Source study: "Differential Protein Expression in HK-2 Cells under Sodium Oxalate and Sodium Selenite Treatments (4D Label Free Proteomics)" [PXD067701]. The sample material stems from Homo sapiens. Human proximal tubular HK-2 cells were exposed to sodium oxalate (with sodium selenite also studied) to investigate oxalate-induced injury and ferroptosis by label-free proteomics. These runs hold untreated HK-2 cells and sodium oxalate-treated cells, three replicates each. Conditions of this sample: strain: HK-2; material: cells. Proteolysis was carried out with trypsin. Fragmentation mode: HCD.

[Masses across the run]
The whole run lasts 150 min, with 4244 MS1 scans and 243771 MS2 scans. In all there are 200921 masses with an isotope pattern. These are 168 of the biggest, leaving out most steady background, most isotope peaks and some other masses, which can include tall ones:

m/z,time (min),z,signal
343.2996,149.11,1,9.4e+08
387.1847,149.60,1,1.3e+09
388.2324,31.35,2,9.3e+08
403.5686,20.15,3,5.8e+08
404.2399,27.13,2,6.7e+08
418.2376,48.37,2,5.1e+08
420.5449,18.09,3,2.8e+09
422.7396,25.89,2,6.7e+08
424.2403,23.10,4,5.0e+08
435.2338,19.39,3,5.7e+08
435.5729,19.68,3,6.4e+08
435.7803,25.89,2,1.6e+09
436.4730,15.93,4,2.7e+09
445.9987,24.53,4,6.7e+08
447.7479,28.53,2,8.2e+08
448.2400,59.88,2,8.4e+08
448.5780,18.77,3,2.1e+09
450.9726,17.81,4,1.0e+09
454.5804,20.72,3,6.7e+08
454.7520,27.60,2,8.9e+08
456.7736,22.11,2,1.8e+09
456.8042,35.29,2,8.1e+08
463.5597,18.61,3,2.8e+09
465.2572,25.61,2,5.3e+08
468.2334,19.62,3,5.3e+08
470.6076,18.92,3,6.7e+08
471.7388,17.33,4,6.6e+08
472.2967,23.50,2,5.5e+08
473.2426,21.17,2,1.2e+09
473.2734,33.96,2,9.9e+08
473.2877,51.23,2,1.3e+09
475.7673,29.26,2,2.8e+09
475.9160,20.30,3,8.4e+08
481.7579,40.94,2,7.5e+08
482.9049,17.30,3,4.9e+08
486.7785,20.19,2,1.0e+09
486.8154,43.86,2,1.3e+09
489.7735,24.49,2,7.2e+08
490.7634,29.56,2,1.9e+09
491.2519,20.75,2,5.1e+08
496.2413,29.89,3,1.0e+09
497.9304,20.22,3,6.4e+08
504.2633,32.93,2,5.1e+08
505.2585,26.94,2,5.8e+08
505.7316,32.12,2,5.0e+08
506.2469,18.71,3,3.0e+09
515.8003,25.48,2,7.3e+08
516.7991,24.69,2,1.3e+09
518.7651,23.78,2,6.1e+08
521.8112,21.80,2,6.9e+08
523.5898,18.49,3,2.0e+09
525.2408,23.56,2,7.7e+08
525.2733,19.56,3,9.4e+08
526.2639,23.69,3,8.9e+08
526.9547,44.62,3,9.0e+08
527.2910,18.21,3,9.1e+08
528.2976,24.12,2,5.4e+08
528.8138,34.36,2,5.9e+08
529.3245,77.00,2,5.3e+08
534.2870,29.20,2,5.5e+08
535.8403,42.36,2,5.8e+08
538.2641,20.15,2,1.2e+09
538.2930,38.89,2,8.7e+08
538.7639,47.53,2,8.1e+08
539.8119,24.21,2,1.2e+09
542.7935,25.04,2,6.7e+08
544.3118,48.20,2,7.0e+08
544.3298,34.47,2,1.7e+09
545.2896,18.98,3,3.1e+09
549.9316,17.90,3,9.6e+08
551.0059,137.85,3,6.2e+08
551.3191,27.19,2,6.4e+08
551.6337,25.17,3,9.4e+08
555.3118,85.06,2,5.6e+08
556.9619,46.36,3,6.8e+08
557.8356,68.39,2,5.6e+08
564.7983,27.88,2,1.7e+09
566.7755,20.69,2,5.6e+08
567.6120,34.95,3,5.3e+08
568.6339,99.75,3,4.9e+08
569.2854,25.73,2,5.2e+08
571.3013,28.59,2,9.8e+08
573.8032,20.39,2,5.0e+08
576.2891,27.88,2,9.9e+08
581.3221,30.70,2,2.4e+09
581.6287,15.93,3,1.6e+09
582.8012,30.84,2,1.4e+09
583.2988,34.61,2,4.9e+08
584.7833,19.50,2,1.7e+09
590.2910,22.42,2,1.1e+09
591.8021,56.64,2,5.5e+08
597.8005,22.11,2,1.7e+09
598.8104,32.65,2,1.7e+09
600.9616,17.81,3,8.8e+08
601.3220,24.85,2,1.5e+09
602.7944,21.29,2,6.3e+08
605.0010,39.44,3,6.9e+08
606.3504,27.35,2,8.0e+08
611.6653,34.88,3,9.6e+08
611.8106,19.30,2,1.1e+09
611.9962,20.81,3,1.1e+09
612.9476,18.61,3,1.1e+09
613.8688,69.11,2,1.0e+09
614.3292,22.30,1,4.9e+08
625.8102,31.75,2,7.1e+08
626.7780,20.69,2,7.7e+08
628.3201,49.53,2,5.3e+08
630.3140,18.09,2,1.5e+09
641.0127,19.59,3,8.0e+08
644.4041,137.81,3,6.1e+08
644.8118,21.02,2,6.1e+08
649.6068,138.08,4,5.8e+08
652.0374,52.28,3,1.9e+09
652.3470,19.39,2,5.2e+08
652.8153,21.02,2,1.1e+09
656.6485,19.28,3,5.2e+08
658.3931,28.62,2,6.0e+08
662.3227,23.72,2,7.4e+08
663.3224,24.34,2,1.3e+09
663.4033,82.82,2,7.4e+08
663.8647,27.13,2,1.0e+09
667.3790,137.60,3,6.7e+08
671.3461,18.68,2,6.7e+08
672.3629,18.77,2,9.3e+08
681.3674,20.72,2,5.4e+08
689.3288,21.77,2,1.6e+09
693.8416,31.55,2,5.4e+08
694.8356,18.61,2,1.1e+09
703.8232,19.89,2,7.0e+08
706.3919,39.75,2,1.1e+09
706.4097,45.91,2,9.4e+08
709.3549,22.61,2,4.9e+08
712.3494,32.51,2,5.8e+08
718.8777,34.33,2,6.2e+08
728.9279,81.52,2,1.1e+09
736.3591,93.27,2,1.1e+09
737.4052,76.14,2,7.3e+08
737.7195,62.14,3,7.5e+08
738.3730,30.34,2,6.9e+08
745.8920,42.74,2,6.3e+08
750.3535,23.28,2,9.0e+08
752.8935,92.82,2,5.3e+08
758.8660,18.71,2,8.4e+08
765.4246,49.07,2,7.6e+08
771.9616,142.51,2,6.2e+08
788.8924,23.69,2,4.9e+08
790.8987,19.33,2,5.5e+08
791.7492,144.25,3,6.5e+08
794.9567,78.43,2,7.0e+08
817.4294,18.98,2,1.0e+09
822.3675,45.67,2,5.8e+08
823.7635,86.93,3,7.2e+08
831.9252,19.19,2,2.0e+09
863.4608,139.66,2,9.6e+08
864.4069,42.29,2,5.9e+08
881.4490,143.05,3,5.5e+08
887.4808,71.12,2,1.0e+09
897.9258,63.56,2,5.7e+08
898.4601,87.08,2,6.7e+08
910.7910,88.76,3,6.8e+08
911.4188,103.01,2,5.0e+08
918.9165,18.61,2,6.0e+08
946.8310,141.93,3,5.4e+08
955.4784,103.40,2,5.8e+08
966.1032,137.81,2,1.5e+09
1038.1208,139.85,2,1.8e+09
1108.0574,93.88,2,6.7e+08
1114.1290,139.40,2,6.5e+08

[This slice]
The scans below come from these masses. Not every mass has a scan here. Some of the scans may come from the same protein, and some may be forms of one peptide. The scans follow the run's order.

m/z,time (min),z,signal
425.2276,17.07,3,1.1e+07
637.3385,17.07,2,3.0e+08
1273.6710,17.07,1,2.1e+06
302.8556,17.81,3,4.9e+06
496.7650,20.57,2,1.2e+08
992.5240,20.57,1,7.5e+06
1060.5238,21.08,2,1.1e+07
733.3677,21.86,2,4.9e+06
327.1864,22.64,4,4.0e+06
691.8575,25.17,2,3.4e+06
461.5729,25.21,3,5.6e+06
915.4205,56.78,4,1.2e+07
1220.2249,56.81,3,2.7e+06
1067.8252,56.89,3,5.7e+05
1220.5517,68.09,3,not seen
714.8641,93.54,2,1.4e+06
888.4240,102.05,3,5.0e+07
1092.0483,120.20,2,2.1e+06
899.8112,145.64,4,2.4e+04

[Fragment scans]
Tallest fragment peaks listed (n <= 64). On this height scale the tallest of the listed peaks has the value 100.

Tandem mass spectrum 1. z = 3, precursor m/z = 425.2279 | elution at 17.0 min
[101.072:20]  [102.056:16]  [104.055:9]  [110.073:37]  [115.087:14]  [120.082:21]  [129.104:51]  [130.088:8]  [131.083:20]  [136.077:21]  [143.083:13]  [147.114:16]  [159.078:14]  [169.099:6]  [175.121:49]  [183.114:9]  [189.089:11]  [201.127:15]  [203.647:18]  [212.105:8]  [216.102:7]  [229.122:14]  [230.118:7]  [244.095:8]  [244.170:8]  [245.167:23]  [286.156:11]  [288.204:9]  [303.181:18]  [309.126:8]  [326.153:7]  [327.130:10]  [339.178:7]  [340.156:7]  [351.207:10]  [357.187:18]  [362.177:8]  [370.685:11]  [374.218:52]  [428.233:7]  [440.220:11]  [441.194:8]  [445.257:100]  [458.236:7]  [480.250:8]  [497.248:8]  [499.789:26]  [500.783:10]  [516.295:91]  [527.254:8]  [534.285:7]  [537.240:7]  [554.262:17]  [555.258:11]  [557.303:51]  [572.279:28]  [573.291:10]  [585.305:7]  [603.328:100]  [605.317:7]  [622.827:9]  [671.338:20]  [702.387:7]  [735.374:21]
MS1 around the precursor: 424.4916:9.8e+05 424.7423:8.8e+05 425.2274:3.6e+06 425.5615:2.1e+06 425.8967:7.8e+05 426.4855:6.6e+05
Best candidate: LDQTNVSAAAQR 0.99
Annotated peaks:
101.072	imm. Q
115.087	AA-CO internal
131.083	SA-CO internal
143.083	AA internal
159.078	SA internal
175.121	y1
201.127	a2
212.105	QT-H2O internal
216.102	TN internal
229.122	b2
230.118	QT internal
244.095	DQ internal
286.156	y2-NH3
303.181	y2
340.156	b3-NH3
357.187	y3-NH3
374.218	y3
428.233	y4-NH3
440.220	b4-H2O
445.257	y4
458.236	b4
516.295	y5
554.262	b5-H2O
572.279	b5
603.328	y6
671.338	b6

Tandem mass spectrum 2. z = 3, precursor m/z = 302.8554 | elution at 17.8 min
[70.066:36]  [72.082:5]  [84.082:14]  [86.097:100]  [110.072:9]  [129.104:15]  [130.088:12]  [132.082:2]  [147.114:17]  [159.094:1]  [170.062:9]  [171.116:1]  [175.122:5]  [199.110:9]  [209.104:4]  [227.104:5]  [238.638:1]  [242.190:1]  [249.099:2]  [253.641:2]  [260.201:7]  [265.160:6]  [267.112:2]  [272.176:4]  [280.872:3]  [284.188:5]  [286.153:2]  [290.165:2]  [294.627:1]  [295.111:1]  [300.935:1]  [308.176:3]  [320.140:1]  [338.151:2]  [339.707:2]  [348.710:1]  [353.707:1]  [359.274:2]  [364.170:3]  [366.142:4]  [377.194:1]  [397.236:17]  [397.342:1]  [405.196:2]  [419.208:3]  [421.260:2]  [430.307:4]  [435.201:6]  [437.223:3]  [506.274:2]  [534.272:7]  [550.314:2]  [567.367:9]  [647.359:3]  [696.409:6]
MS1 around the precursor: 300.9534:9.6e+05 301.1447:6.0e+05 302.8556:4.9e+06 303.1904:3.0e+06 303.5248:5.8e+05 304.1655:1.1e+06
Best candidate: LPEHAVLK 0.99
Annotated peaks:
70.066	imm. P
72.082	imm. V
84.082	imm. K-NH3
86.097	imm. L/I
110.072	imm. H
129.104	y1-H2O
130.088	y1-NH3
147.114	y1
171.116	AV internal
199.110	PE-CO internal
209.104	HA internal
227.104	PE internal
242.190	y2-H2O
249.099	EH-H2O internal
260.201	y2
265.160	y7+++
267.112	EH internal
284.188	y5++
308.176	HAV internal
320.140	EHA-H2O internal
338.151	EHA internal
339.707	y6-H2O++
348.710	y6++
397.236	y7++
421.260	HAVL internal
430.307	y4
435.201	PEHA internal
534.272	PEHAV internal
567.367	y5
647.359	b6
696.409	y6

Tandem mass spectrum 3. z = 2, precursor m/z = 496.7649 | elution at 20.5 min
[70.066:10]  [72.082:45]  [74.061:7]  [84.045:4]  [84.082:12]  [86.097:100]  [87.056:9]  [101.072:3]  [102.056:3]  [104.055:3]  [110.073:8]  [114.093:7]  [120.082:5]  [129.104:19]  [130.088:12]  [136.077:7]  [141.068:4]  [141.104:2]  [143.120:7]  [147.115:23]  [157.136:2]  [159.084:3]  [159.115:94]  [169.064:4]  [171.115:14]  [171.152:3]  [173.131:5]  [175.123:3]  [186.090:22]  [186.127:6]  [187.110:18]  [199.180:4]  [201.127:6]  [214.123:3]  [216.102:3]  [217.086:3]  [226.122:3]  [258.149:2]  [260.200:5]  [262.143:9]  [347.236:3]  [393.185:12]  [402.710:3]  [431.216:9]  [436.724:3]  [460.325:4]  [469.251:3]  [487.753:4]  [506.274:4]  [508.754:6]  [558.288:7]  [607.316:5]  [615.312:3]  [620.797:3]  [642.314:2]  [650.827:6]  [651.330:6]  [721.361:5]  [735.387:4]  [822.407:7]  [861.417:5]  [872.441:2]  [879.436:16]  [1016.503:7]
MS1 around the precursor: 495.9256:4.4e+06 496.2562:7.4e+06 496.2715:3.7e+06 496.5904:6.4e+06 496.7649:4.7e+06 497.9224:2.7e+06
Best candidate: LGTNTIMDK 0.99
Annotated peaks:
74.061	imm. T
84.082	imm. K-NH3
86.097	imm. L/I
87.056	imm. N
104.055	imm. M
129.104	y1-H2O
130.088	y1-NH3
143.120	a2
147.115	y1
171.115	b2
262.143	y2
393.185	y3
402.710	y7-H2O++
431.216	y8-H2O++
469.251	b5-H2O
487.753	precursor-H2O++
506.274	y4
607.316	y5
721.361	y6
822.407	y7
861.417	y8-H2O
879.436	y8

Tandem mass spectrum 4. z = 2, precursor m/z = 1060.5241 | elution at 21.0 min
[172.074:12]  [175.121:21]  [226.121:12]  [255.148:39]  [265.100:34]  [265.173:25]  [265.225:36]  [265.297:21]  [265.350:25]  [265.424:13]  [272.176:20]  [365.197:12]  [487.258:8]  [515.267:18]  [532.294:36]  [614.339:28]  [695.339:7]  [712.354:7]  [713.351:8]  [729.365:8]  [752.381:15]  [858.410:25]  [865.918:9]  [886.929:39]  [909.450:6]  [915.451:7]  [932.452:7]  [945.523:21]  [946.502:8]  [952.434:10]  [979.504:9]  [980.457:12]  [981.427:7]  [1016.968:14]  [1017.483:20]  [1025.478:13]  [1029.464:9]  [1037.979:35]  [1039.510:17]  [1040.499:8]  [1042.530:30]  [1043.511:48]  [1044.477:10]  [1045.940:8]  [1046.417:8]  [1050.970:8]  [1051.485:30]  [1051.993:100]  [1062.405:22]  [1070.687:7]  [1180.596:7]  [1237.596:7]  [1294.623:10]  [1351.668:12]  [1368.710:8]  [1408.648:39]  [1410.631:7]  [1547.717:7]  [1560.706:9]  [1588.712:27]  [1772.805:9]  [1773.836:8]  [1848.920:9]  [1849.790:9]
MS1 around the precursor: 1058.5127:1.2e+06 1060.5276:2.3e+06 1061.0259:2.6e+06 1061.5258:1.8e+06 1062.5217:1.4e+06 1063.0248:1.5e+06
Best candidate: GNMPQR[+28.0313]GGGGGGSGGIGYPYPR 0.85 / something else 0.15
Annotated peaks:
172.074	b2
175.121	y1
255.148	y2-NH3
272.176	y2
515.267	y4-NH3
532.294	y4
695.339	y5
712.354	b6
752.381	y6
909.450	y19++
979.504	y9
1051.485	precursor-H2O++
1051.993	precursor-NH3++
1180.596	y12
1237.596	y13
1294.623	y14
1408.648	y16
1588.712	b18

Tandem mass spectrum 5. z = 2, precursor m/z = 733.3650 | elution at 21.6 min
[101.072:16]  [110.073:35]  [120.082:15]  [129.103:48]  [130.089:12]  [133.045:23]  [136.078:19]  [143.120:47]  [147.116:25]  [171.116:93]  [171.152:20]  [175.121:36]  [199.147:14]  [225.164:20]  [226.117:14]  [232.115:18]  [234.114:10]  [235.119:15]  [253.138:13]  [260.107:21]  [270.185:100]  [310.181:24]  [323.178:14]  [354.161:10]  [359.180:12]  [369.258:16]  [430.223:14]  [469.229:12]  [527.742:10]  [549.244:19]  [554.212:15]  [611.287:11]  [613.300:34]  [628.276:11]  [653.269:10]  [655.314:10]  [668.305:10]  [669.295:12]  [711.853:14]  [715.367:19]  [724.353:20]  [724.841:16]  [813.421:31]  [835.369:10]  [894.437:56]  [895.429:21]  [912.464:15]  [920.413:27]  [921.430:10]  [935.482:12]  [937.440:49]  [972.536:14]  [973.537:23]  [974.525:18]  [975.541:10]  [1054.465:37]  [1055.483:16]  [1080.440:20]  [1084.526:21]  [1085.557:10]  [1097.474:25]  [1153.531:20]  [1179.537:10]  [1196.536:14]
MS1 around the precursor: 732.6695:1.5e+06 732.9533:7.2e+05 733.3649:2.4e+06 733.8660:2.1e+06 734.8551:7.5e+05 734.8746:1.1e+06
Best candidate: AVVVC[+57.0215]PK[+43.0058]DEDYK 0.90
Annotated peaks:
129.103	y1-H2O
130.089	y1-NH3
133.045	imm. C(cam)
136.078	imm. Y
143.120	a2
147.116	y1
171.116	b2
171.152	VV-CO internal
199.147	VV internal
270.185	b3
310.181	y2
359.180	VVC[+57.0215] internal
369.258	b4
469.229	y7++
549.244	y8++
724.353	precursor-H2O++
724.841	precursor-NH3++
912.464	b8
920.413	y7-NH3
937.440	y7
1080.440	y8-NH3
1097.474	y8
1196.536	y9

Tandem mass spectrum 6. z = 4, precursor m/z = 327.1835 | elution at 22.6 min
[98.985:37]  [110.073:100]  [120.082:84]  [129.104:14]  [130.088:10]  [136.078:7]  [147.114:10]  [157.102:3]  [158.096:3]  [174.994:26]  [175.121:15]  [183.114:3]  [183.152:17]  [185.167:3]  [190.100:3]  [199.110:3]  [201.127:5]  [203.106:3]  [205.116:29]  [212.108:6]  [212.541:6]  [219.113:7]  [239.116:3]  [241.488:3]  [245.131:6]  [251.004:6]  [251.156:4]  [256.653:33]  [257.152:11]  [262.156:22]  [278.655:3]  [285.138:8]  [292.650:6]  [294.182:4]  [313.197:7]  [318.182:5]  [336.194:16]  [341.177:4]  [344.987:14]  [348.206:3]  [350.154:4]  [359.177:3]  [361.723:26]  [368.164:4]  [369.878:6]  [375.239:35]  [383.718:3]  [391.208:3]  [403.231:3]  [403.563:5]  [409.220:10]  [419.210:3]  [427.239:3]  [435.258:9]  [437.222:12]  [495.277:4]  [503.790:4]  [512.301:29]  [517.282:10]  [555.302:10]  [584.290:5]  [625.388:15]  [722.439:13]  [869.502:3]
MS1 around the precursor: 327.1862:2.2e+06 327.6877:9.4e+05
Best candidate: PTTHFPLHLSR 0.90
Annotated peaks:
110.073	imm. H
120.082	imm. F
158.096	y1-NH3
175.121	y1
183.114	LS-H2O internal
199.110	b2
201.127	LS internal
203.106	TT internal
219.113	b4++
239.116	TH internal
241.488	y6+++
245.131	y2-NH3
256.653	y4++
262.156	y2
285.138	HF internal
292.650	b5++
313.197	y5++
336.194	y8+++
341.177	b6++
348.206	PLH internal
361.723	y6++
369.878	y9+++
375.239	y3
403.563	y10+++
419.210	b4-H2O
435.258	y7++
437.222	b4
495.277	y8-NH3++
503.790	y8++
512.301	y4
584.290	b5
625.388	y5
722.439	y6
869.502	y7

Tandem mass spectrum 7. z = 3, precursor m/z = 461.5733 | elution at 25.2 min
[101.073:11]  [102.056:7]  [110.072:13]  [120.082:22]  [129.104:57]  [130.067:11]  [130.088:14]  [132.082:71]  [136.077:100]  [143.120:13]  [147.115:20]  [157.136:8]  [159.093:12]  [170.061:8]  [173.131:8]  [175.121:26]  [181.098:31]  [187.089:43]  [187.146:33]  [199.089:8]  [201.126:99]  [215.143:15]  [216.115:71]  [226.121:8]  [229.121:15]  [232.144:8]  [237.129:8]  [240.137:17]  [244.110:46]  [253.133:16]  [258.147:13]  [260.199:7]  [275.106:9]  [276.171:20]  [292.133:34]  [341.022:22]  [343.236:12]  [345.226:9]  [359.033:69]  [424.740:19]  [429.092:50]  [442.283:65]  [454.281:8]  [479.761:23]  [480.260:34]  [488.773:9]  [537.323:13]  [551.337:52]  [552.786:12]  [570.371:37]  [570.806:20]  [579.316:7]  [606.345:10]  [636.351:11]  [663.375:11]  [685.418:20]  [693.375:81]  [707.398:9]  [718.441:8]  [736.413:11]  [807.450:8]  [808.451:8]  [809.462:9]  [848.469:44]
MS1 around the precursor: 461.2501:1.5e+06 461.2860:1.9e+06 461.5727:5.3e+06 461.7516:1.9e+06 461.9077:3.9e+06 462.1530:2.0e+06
Best candidate: GWYQYDKPLGR 0.99
Annotated peaks:
101.073	imm. Q
136.077	imm. Y
159.093	imm. W
175.121	y1
216.115	a2
232.144	y2
244.110	b2
345.226	y3
424.740	y7++
442.283	y4
479.761	y8-H2O++
480.260	y8-NH3++
488.773	y8++
570.371	y5
685.418	y6
848.469	y7

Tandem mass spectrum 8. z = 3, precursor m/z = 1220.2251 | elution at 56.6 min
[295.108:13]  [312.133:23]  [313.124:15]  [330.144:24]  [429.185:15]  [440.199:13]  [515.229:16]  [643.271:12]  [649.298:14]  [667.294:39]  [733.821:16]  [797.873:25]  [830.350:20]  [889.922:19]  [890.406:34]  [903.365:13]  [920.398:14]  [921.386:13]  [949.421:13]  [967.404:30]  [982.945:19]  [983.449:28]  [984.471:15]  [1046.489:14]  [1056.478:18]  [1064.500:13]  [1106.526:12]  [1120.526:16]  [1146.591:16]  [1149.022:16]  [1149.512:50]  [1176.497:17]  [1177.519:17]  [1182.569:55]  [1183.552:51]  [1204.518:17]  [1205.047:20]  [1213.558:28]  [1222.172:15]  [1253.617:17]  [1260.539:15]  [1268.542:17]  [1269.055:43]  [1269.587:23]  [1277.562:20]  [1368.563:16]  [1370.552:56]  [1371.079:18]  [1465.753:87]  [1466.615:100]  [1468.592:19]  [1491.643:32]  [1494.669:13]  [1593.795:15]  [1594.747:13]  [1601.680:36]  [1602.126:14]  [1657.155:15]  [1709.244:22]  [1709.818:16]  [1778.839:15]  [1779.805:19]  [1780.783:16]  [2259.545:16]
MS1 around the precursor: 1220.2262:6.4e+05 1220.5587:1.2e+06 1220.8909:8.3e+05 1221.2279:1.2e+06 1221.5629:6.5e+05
Best candidate: NQSQGYNQWQQGQFWGQKPWSQHYHQGYY 0.90
Annotated peaks:
312.133	b3-H2O
330.144	b3
440.199	b4-H2O
515.229	b5
667.294	y5
830.350	y6
889.922	y14++
903.365	b8-NH3
920.398	b8
967.404	y7
982.945	y15++
983.449	y15++ isotope
1056.478	y16++
1120.526	y17++
1149.022	y18++
1204.518	y19-NH3++
1268.542	y20-NH3++
1368.563	y10
1778.839	y14

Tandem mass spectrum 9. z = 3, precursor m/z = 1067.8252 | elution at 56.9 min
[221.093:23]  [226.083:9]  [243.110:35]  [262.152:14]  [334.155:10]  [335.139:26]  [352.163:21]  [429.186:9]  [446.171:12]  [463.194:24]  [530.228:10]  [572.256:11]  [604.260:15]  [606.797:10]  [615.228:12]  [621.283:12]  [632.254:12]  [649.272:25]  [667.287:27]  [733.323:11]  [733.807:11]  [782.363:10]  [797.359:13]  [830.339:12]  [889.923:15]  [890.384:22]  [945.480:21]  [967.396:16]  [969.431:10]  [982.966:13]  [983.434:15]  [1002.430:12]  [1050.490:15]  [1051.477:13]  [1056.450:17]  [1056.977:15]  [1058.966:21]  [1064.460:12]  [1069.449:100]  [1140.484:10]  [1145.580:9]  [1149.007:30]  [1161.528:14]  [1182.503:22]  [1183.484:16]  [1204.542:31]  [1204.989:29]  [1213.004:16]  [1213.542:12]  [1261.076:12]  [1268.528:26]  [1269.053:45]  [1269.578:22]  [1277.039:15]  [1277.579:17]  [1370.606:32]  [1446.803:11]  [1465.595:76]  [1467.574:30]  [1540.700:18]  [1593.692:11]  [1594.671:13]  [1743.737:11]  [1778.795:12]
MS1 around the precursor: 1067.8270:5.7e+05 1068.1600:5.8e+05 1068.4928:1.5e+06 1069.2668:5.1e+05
Relative to scan 8, this peptide measures about 457.20 Da lighter. The peaks in common include that scan's y5, y6, y7, y14++ and y18++. Shifted by that mass: that scan's b8 to 463.194 (b4 here).
Best candidate: GYNQWQQGQFWGQKPWSQHYHQGYY 0.99
Annotated peaks:
221.093	b2
335.139	b3
429.186	NQW internal
446.171	b4-NH3
463.194	b4
530.228	y4
621.283	a5
632.254	b5-NH3
649.272	b5
667.287	y5
733.323	y11++
797.359	y12++
830.339	y6
889.923	y14++
967.396	y7
1140.484	y18-NH3++
1149.007	y18++
1182.503	y9
1204.542	y19-NH3++
1593.692	y12
1778.795	y14

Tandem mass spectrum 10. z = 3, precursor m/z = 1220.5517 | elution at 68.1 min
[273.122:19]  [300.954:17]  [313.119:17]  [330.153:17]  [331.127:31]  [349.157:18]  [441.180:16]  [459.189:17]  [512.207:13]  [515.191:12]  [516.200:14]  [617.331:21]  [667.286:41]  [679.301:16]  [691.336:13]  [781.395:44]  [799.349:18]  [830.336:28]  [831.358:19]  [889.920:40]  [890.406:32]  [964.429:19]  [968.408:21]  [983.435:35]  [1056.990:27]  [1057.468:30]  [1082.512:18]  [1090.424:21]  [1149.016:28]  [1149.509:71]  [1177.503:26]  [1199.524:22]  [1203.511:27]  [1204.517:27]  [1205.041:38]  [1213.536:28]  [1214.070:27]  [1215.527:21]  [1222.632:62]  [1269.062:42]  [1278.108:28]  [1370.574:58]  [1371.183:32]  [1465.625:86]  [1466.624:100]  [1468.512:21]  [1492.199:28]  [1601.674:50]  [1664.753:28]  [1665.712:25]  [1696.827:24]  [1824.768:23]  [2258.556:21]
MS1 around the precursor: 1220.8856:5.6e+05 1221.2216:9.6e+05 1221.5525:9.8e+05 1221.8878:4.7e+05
Compared with scan 8, this peptide measures about 0.98 Da heavier. The peaks in common include that scan's y5, y6, y14++ and y18++. Shifted by that mass: scan 8's b3 to 331.127, b5 to 516.200.
Best candidate: N[+0.9840]QSQGYNQWQQGQFWGQKPWSQHYHQGYY 0.65 / NQSQGYNQWQQGQFWGQ[+0.9840]KPWSQHYHQGYY 0.10 / NQ[+0.9840]SQGYNQWQQGQFWGQKPWSQHYHQGYY 0.05 / something else 0.20
Positional isomers that this scan does not fully resolve.
Annotated peaks for the first candidate:
313.119	b3-H2O
331.127	b3
441.180	b4-H2O
459.189	b4
516.200	b5
667.286	y5
799.349	PWSQHY internal
830.336	y6
889.920	y14++
1090.424	b9-NH3
1149.016	y18++
1149.509	y18++ isotope
1204.517	y19-NH3++
1465.625	y11
1466.624	y11 isotope

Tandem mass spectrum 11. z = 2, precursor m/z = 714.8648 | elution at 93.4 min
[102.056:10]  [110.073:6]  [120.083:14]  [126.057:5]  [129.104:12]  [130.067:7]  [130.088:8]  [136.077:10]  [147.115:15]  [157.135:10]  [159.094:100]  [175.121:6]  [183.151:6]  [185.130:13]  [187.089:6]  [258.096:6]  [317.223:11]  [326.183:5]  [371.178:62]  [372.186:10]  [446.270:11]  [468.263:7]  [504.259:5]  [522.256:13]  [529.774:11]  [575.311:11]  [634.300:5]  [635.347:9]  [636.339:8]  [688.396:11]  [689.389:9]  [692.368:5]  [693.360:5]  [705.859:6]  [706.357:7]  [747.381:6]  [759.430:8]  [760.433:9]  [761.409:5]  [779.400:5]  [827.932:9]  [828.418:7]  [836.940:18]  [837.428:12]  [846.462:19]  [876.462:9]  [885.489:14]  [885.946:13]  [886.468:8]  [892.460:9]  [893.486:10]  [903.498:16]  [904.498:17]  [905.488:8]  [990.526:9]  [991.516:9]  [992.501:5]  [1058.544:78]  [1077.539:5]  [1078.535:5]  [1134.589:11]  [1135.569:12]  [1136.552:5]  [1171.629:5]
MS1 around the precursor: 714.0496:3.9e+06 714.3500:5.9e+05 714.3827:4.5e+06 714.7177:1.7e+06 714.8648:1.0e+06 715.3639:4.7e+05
Best candidate: C[+57.0215]PIPDVLC[+57.0215]ELGR 0.99
Annotated peaks:
102.056	imm. E
175.121	y1
258.096	b2
371.178	b3
529.774	y9++
634.300	y5
705.859	precursor-H2O++
706.357	precursor-H2O++ isotope
747.381	y6
846.462	y7
1058.544	y9
1171.629	y10

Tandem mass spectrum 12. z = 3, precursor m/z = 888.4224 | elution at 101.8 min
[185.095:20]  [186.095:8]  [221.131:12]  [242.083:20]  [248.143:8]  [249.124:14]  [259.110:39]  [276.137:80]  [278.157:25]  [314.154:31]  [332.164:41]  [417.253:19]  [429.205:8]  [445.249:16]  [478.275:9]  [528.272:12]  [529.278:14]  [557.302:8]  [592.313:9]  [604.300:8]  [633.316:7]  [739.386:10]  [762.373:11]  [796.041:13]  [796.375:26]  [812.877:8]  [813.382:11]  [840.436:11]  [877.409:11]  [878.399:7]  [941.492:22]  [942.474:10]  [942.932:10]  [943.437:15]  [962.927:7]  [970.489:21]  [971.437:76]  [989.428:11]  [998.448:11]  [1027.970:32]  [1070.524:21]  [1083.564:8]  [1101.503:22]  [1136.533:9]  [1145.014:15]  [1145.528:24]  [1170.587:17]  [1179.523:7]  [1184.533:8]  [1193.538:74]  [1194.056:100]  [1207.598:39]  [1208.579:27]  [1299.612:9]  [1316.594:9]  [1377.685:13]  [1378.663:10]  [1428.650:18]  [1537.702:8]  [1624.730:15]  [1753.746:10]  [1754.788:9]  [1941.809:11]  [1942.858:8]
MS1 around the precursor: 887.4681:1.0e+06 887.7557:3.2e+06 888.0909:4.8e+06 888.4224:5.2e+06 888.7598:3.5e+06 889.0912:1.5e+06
Best candidate: MRSSFSQPNLQESSDTEKTAYEK 0.40 / something else 0.60
Annotated peaks:
739.386	y6
962.927	b17++
1027.970	y18++
1101.503	y19++
1136.533	y20-NH3++
1145.014	y20++
1179.523	y21-H2O++

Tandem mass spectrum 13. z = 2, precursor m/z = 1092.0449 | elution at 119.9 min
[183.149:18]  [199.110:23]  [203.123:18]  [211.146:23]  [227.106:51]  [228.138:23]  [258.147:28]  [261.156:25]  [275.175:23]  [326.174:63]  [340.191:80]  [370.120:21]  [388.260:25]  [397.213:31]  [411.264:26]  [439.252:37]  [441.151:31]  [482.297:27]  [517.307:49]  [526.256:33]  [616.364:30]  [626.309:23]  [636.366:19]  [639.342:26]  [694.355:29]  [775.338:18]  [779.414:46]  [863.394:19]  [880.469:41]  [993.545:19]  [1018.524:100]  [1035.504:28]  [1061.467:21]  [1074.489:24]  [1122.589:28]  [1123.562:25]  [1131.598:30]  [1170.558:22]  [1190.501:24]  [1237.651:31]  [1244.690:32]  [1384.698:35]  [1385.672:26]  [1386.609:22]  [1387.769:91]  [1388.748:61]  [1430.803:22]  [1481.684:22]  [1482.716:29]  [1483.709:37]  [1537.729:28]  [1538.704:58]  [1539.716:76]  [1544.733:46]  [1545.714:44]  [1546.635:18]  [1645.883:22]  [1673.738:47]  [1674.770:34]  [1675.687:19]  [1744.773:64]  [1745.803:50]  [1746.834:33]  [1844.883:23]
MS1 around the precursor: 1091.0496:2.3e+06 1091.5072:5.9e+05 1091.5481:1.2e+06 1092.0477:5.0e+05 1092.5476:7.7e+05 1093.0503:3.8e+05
Best candidate: LPEVAEC[+57.0215]FDEITYVELQK 0.99
Annotated peaks:
183.149	a2
211.146	b2
258.147	y2-NH3
275.175	y2
326.174	PEV internal
340.191	b3
388.260	y3
397.213	PEVA internal
411.264	a4
439.252	b4
517.307	y4
526.256	PEVAE internal
616.364	y5
639.342	b6
880.469	y7
993.545	y8
1035.504	y17++
1061.467	b9
1122.589	y9
1190.501	b10
1237.651	y10
1384.698	y11
1386.609	b12-H2O
1544.733	y12

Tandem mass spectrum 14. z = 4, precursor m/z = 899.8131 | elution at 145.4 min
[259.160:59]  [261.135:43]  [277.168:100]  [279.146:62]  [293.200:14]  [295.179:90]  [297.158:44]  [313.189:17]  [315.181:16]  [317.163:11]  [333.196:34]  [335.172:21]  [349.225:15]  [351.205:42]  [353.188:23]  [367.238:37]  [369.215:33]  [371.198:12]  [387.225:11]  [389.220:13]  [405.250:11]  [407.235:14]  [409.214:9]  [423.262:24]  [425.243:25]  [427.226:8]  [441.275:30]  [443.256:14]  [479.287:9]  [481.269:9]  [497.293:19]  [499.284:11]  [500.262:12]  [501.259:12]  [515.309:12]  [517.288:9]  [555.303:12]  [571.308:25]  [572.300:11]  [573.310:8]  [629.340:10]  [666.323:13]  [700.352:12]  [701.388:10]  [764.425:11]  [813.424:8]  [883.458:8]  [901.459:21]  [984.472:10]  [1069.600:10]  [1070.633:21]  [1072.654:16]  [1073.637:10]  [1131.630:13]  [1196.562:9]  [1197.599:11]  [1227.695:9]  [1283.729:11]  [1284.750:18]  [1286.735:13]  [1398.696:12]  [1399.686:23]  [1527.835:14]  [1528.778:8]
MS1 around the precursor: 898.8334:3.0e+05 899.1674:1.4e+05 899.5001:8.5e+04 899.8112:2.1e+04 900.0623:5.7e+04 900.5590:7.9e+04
Best candidate: unidentified

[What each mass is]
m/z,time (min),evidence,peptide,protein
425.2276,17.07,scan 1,LDQTNVSAAAQR,HNRNPU
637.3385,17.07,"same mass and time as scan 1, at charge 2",LDQTNVSAAAQR,HNRNPU
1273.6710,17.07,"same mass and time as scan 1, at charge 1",LDQTNVSAAAQR,HNRNPU
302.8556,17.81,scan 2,LPEHAVLK,HNRNPU
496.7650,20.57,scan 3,LGTNTIMDK,HNRNPU
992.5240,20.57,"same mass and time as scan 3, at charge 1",LGTNTIMDK,HNRNPU
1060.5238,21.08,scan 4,GNMPQR[+28.0313]GGGGGGSGGIGYPYPR,HNRNPU
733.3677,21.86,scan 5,AVVVC[+57.0215]PK[+43.0058]DEDYK,HNRNPU
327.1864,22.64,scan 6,PTTHFPLHLSR,SENP1
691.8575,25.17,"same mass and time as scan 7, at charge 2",GWYQYDKPLGR,EHHADH
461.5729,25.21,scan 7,GWYQYDKPLGR,EHHADH
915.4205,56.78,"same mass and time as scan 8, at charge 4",NQSQGYNQWQQGQFWGQKPWSQHYHQGYY,HNRNPU
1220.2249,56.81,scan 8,NQSQGYNQWQQGQFWGQKPWSQHYHQGYY,HNRNPU
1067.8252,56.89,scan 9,GYNQWQQGQFWGQKPWSQHYHQGYY,HNRNPU
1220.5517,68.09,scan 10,N[+0.9840]QSQGYNQWQQGQFWGQKPWSQHYHQGYY (uncertain),"HNRNPU, if the peptide is right"
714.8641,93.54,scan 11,C[+57.0215]PIPDVLC[+57.0215]ELGR,EHHADH
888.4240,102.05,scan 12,MRSSFSQPNLQESSDTEKTAYEK (only a guess),"CCDC168, if the peptide is right"
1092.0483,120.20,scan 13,LPEVAEC[+57.0215]FDEITYVELQK,HNRNPU
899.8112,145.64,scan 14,unknown,-

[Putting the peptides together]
- Scans 1, 2, 3, 4, 5, 8, 9 and 13: 8 peptides of Heterogeneous nuclear ribonucleoprotein U (HNRNPU, Q00839). These scans cover residues 528-536, 579-590, 603-614, 628-635, 642-659, 734-755 and 797-825 of its 825 residues. Scan 10 may belong here too.
- Scans 7 and 11: 2 peptides of Peroxisomal bifunctional enzyme (EHHADH, Q08426). These scans cover residues 559-570 and 578-588 of its 723 residues.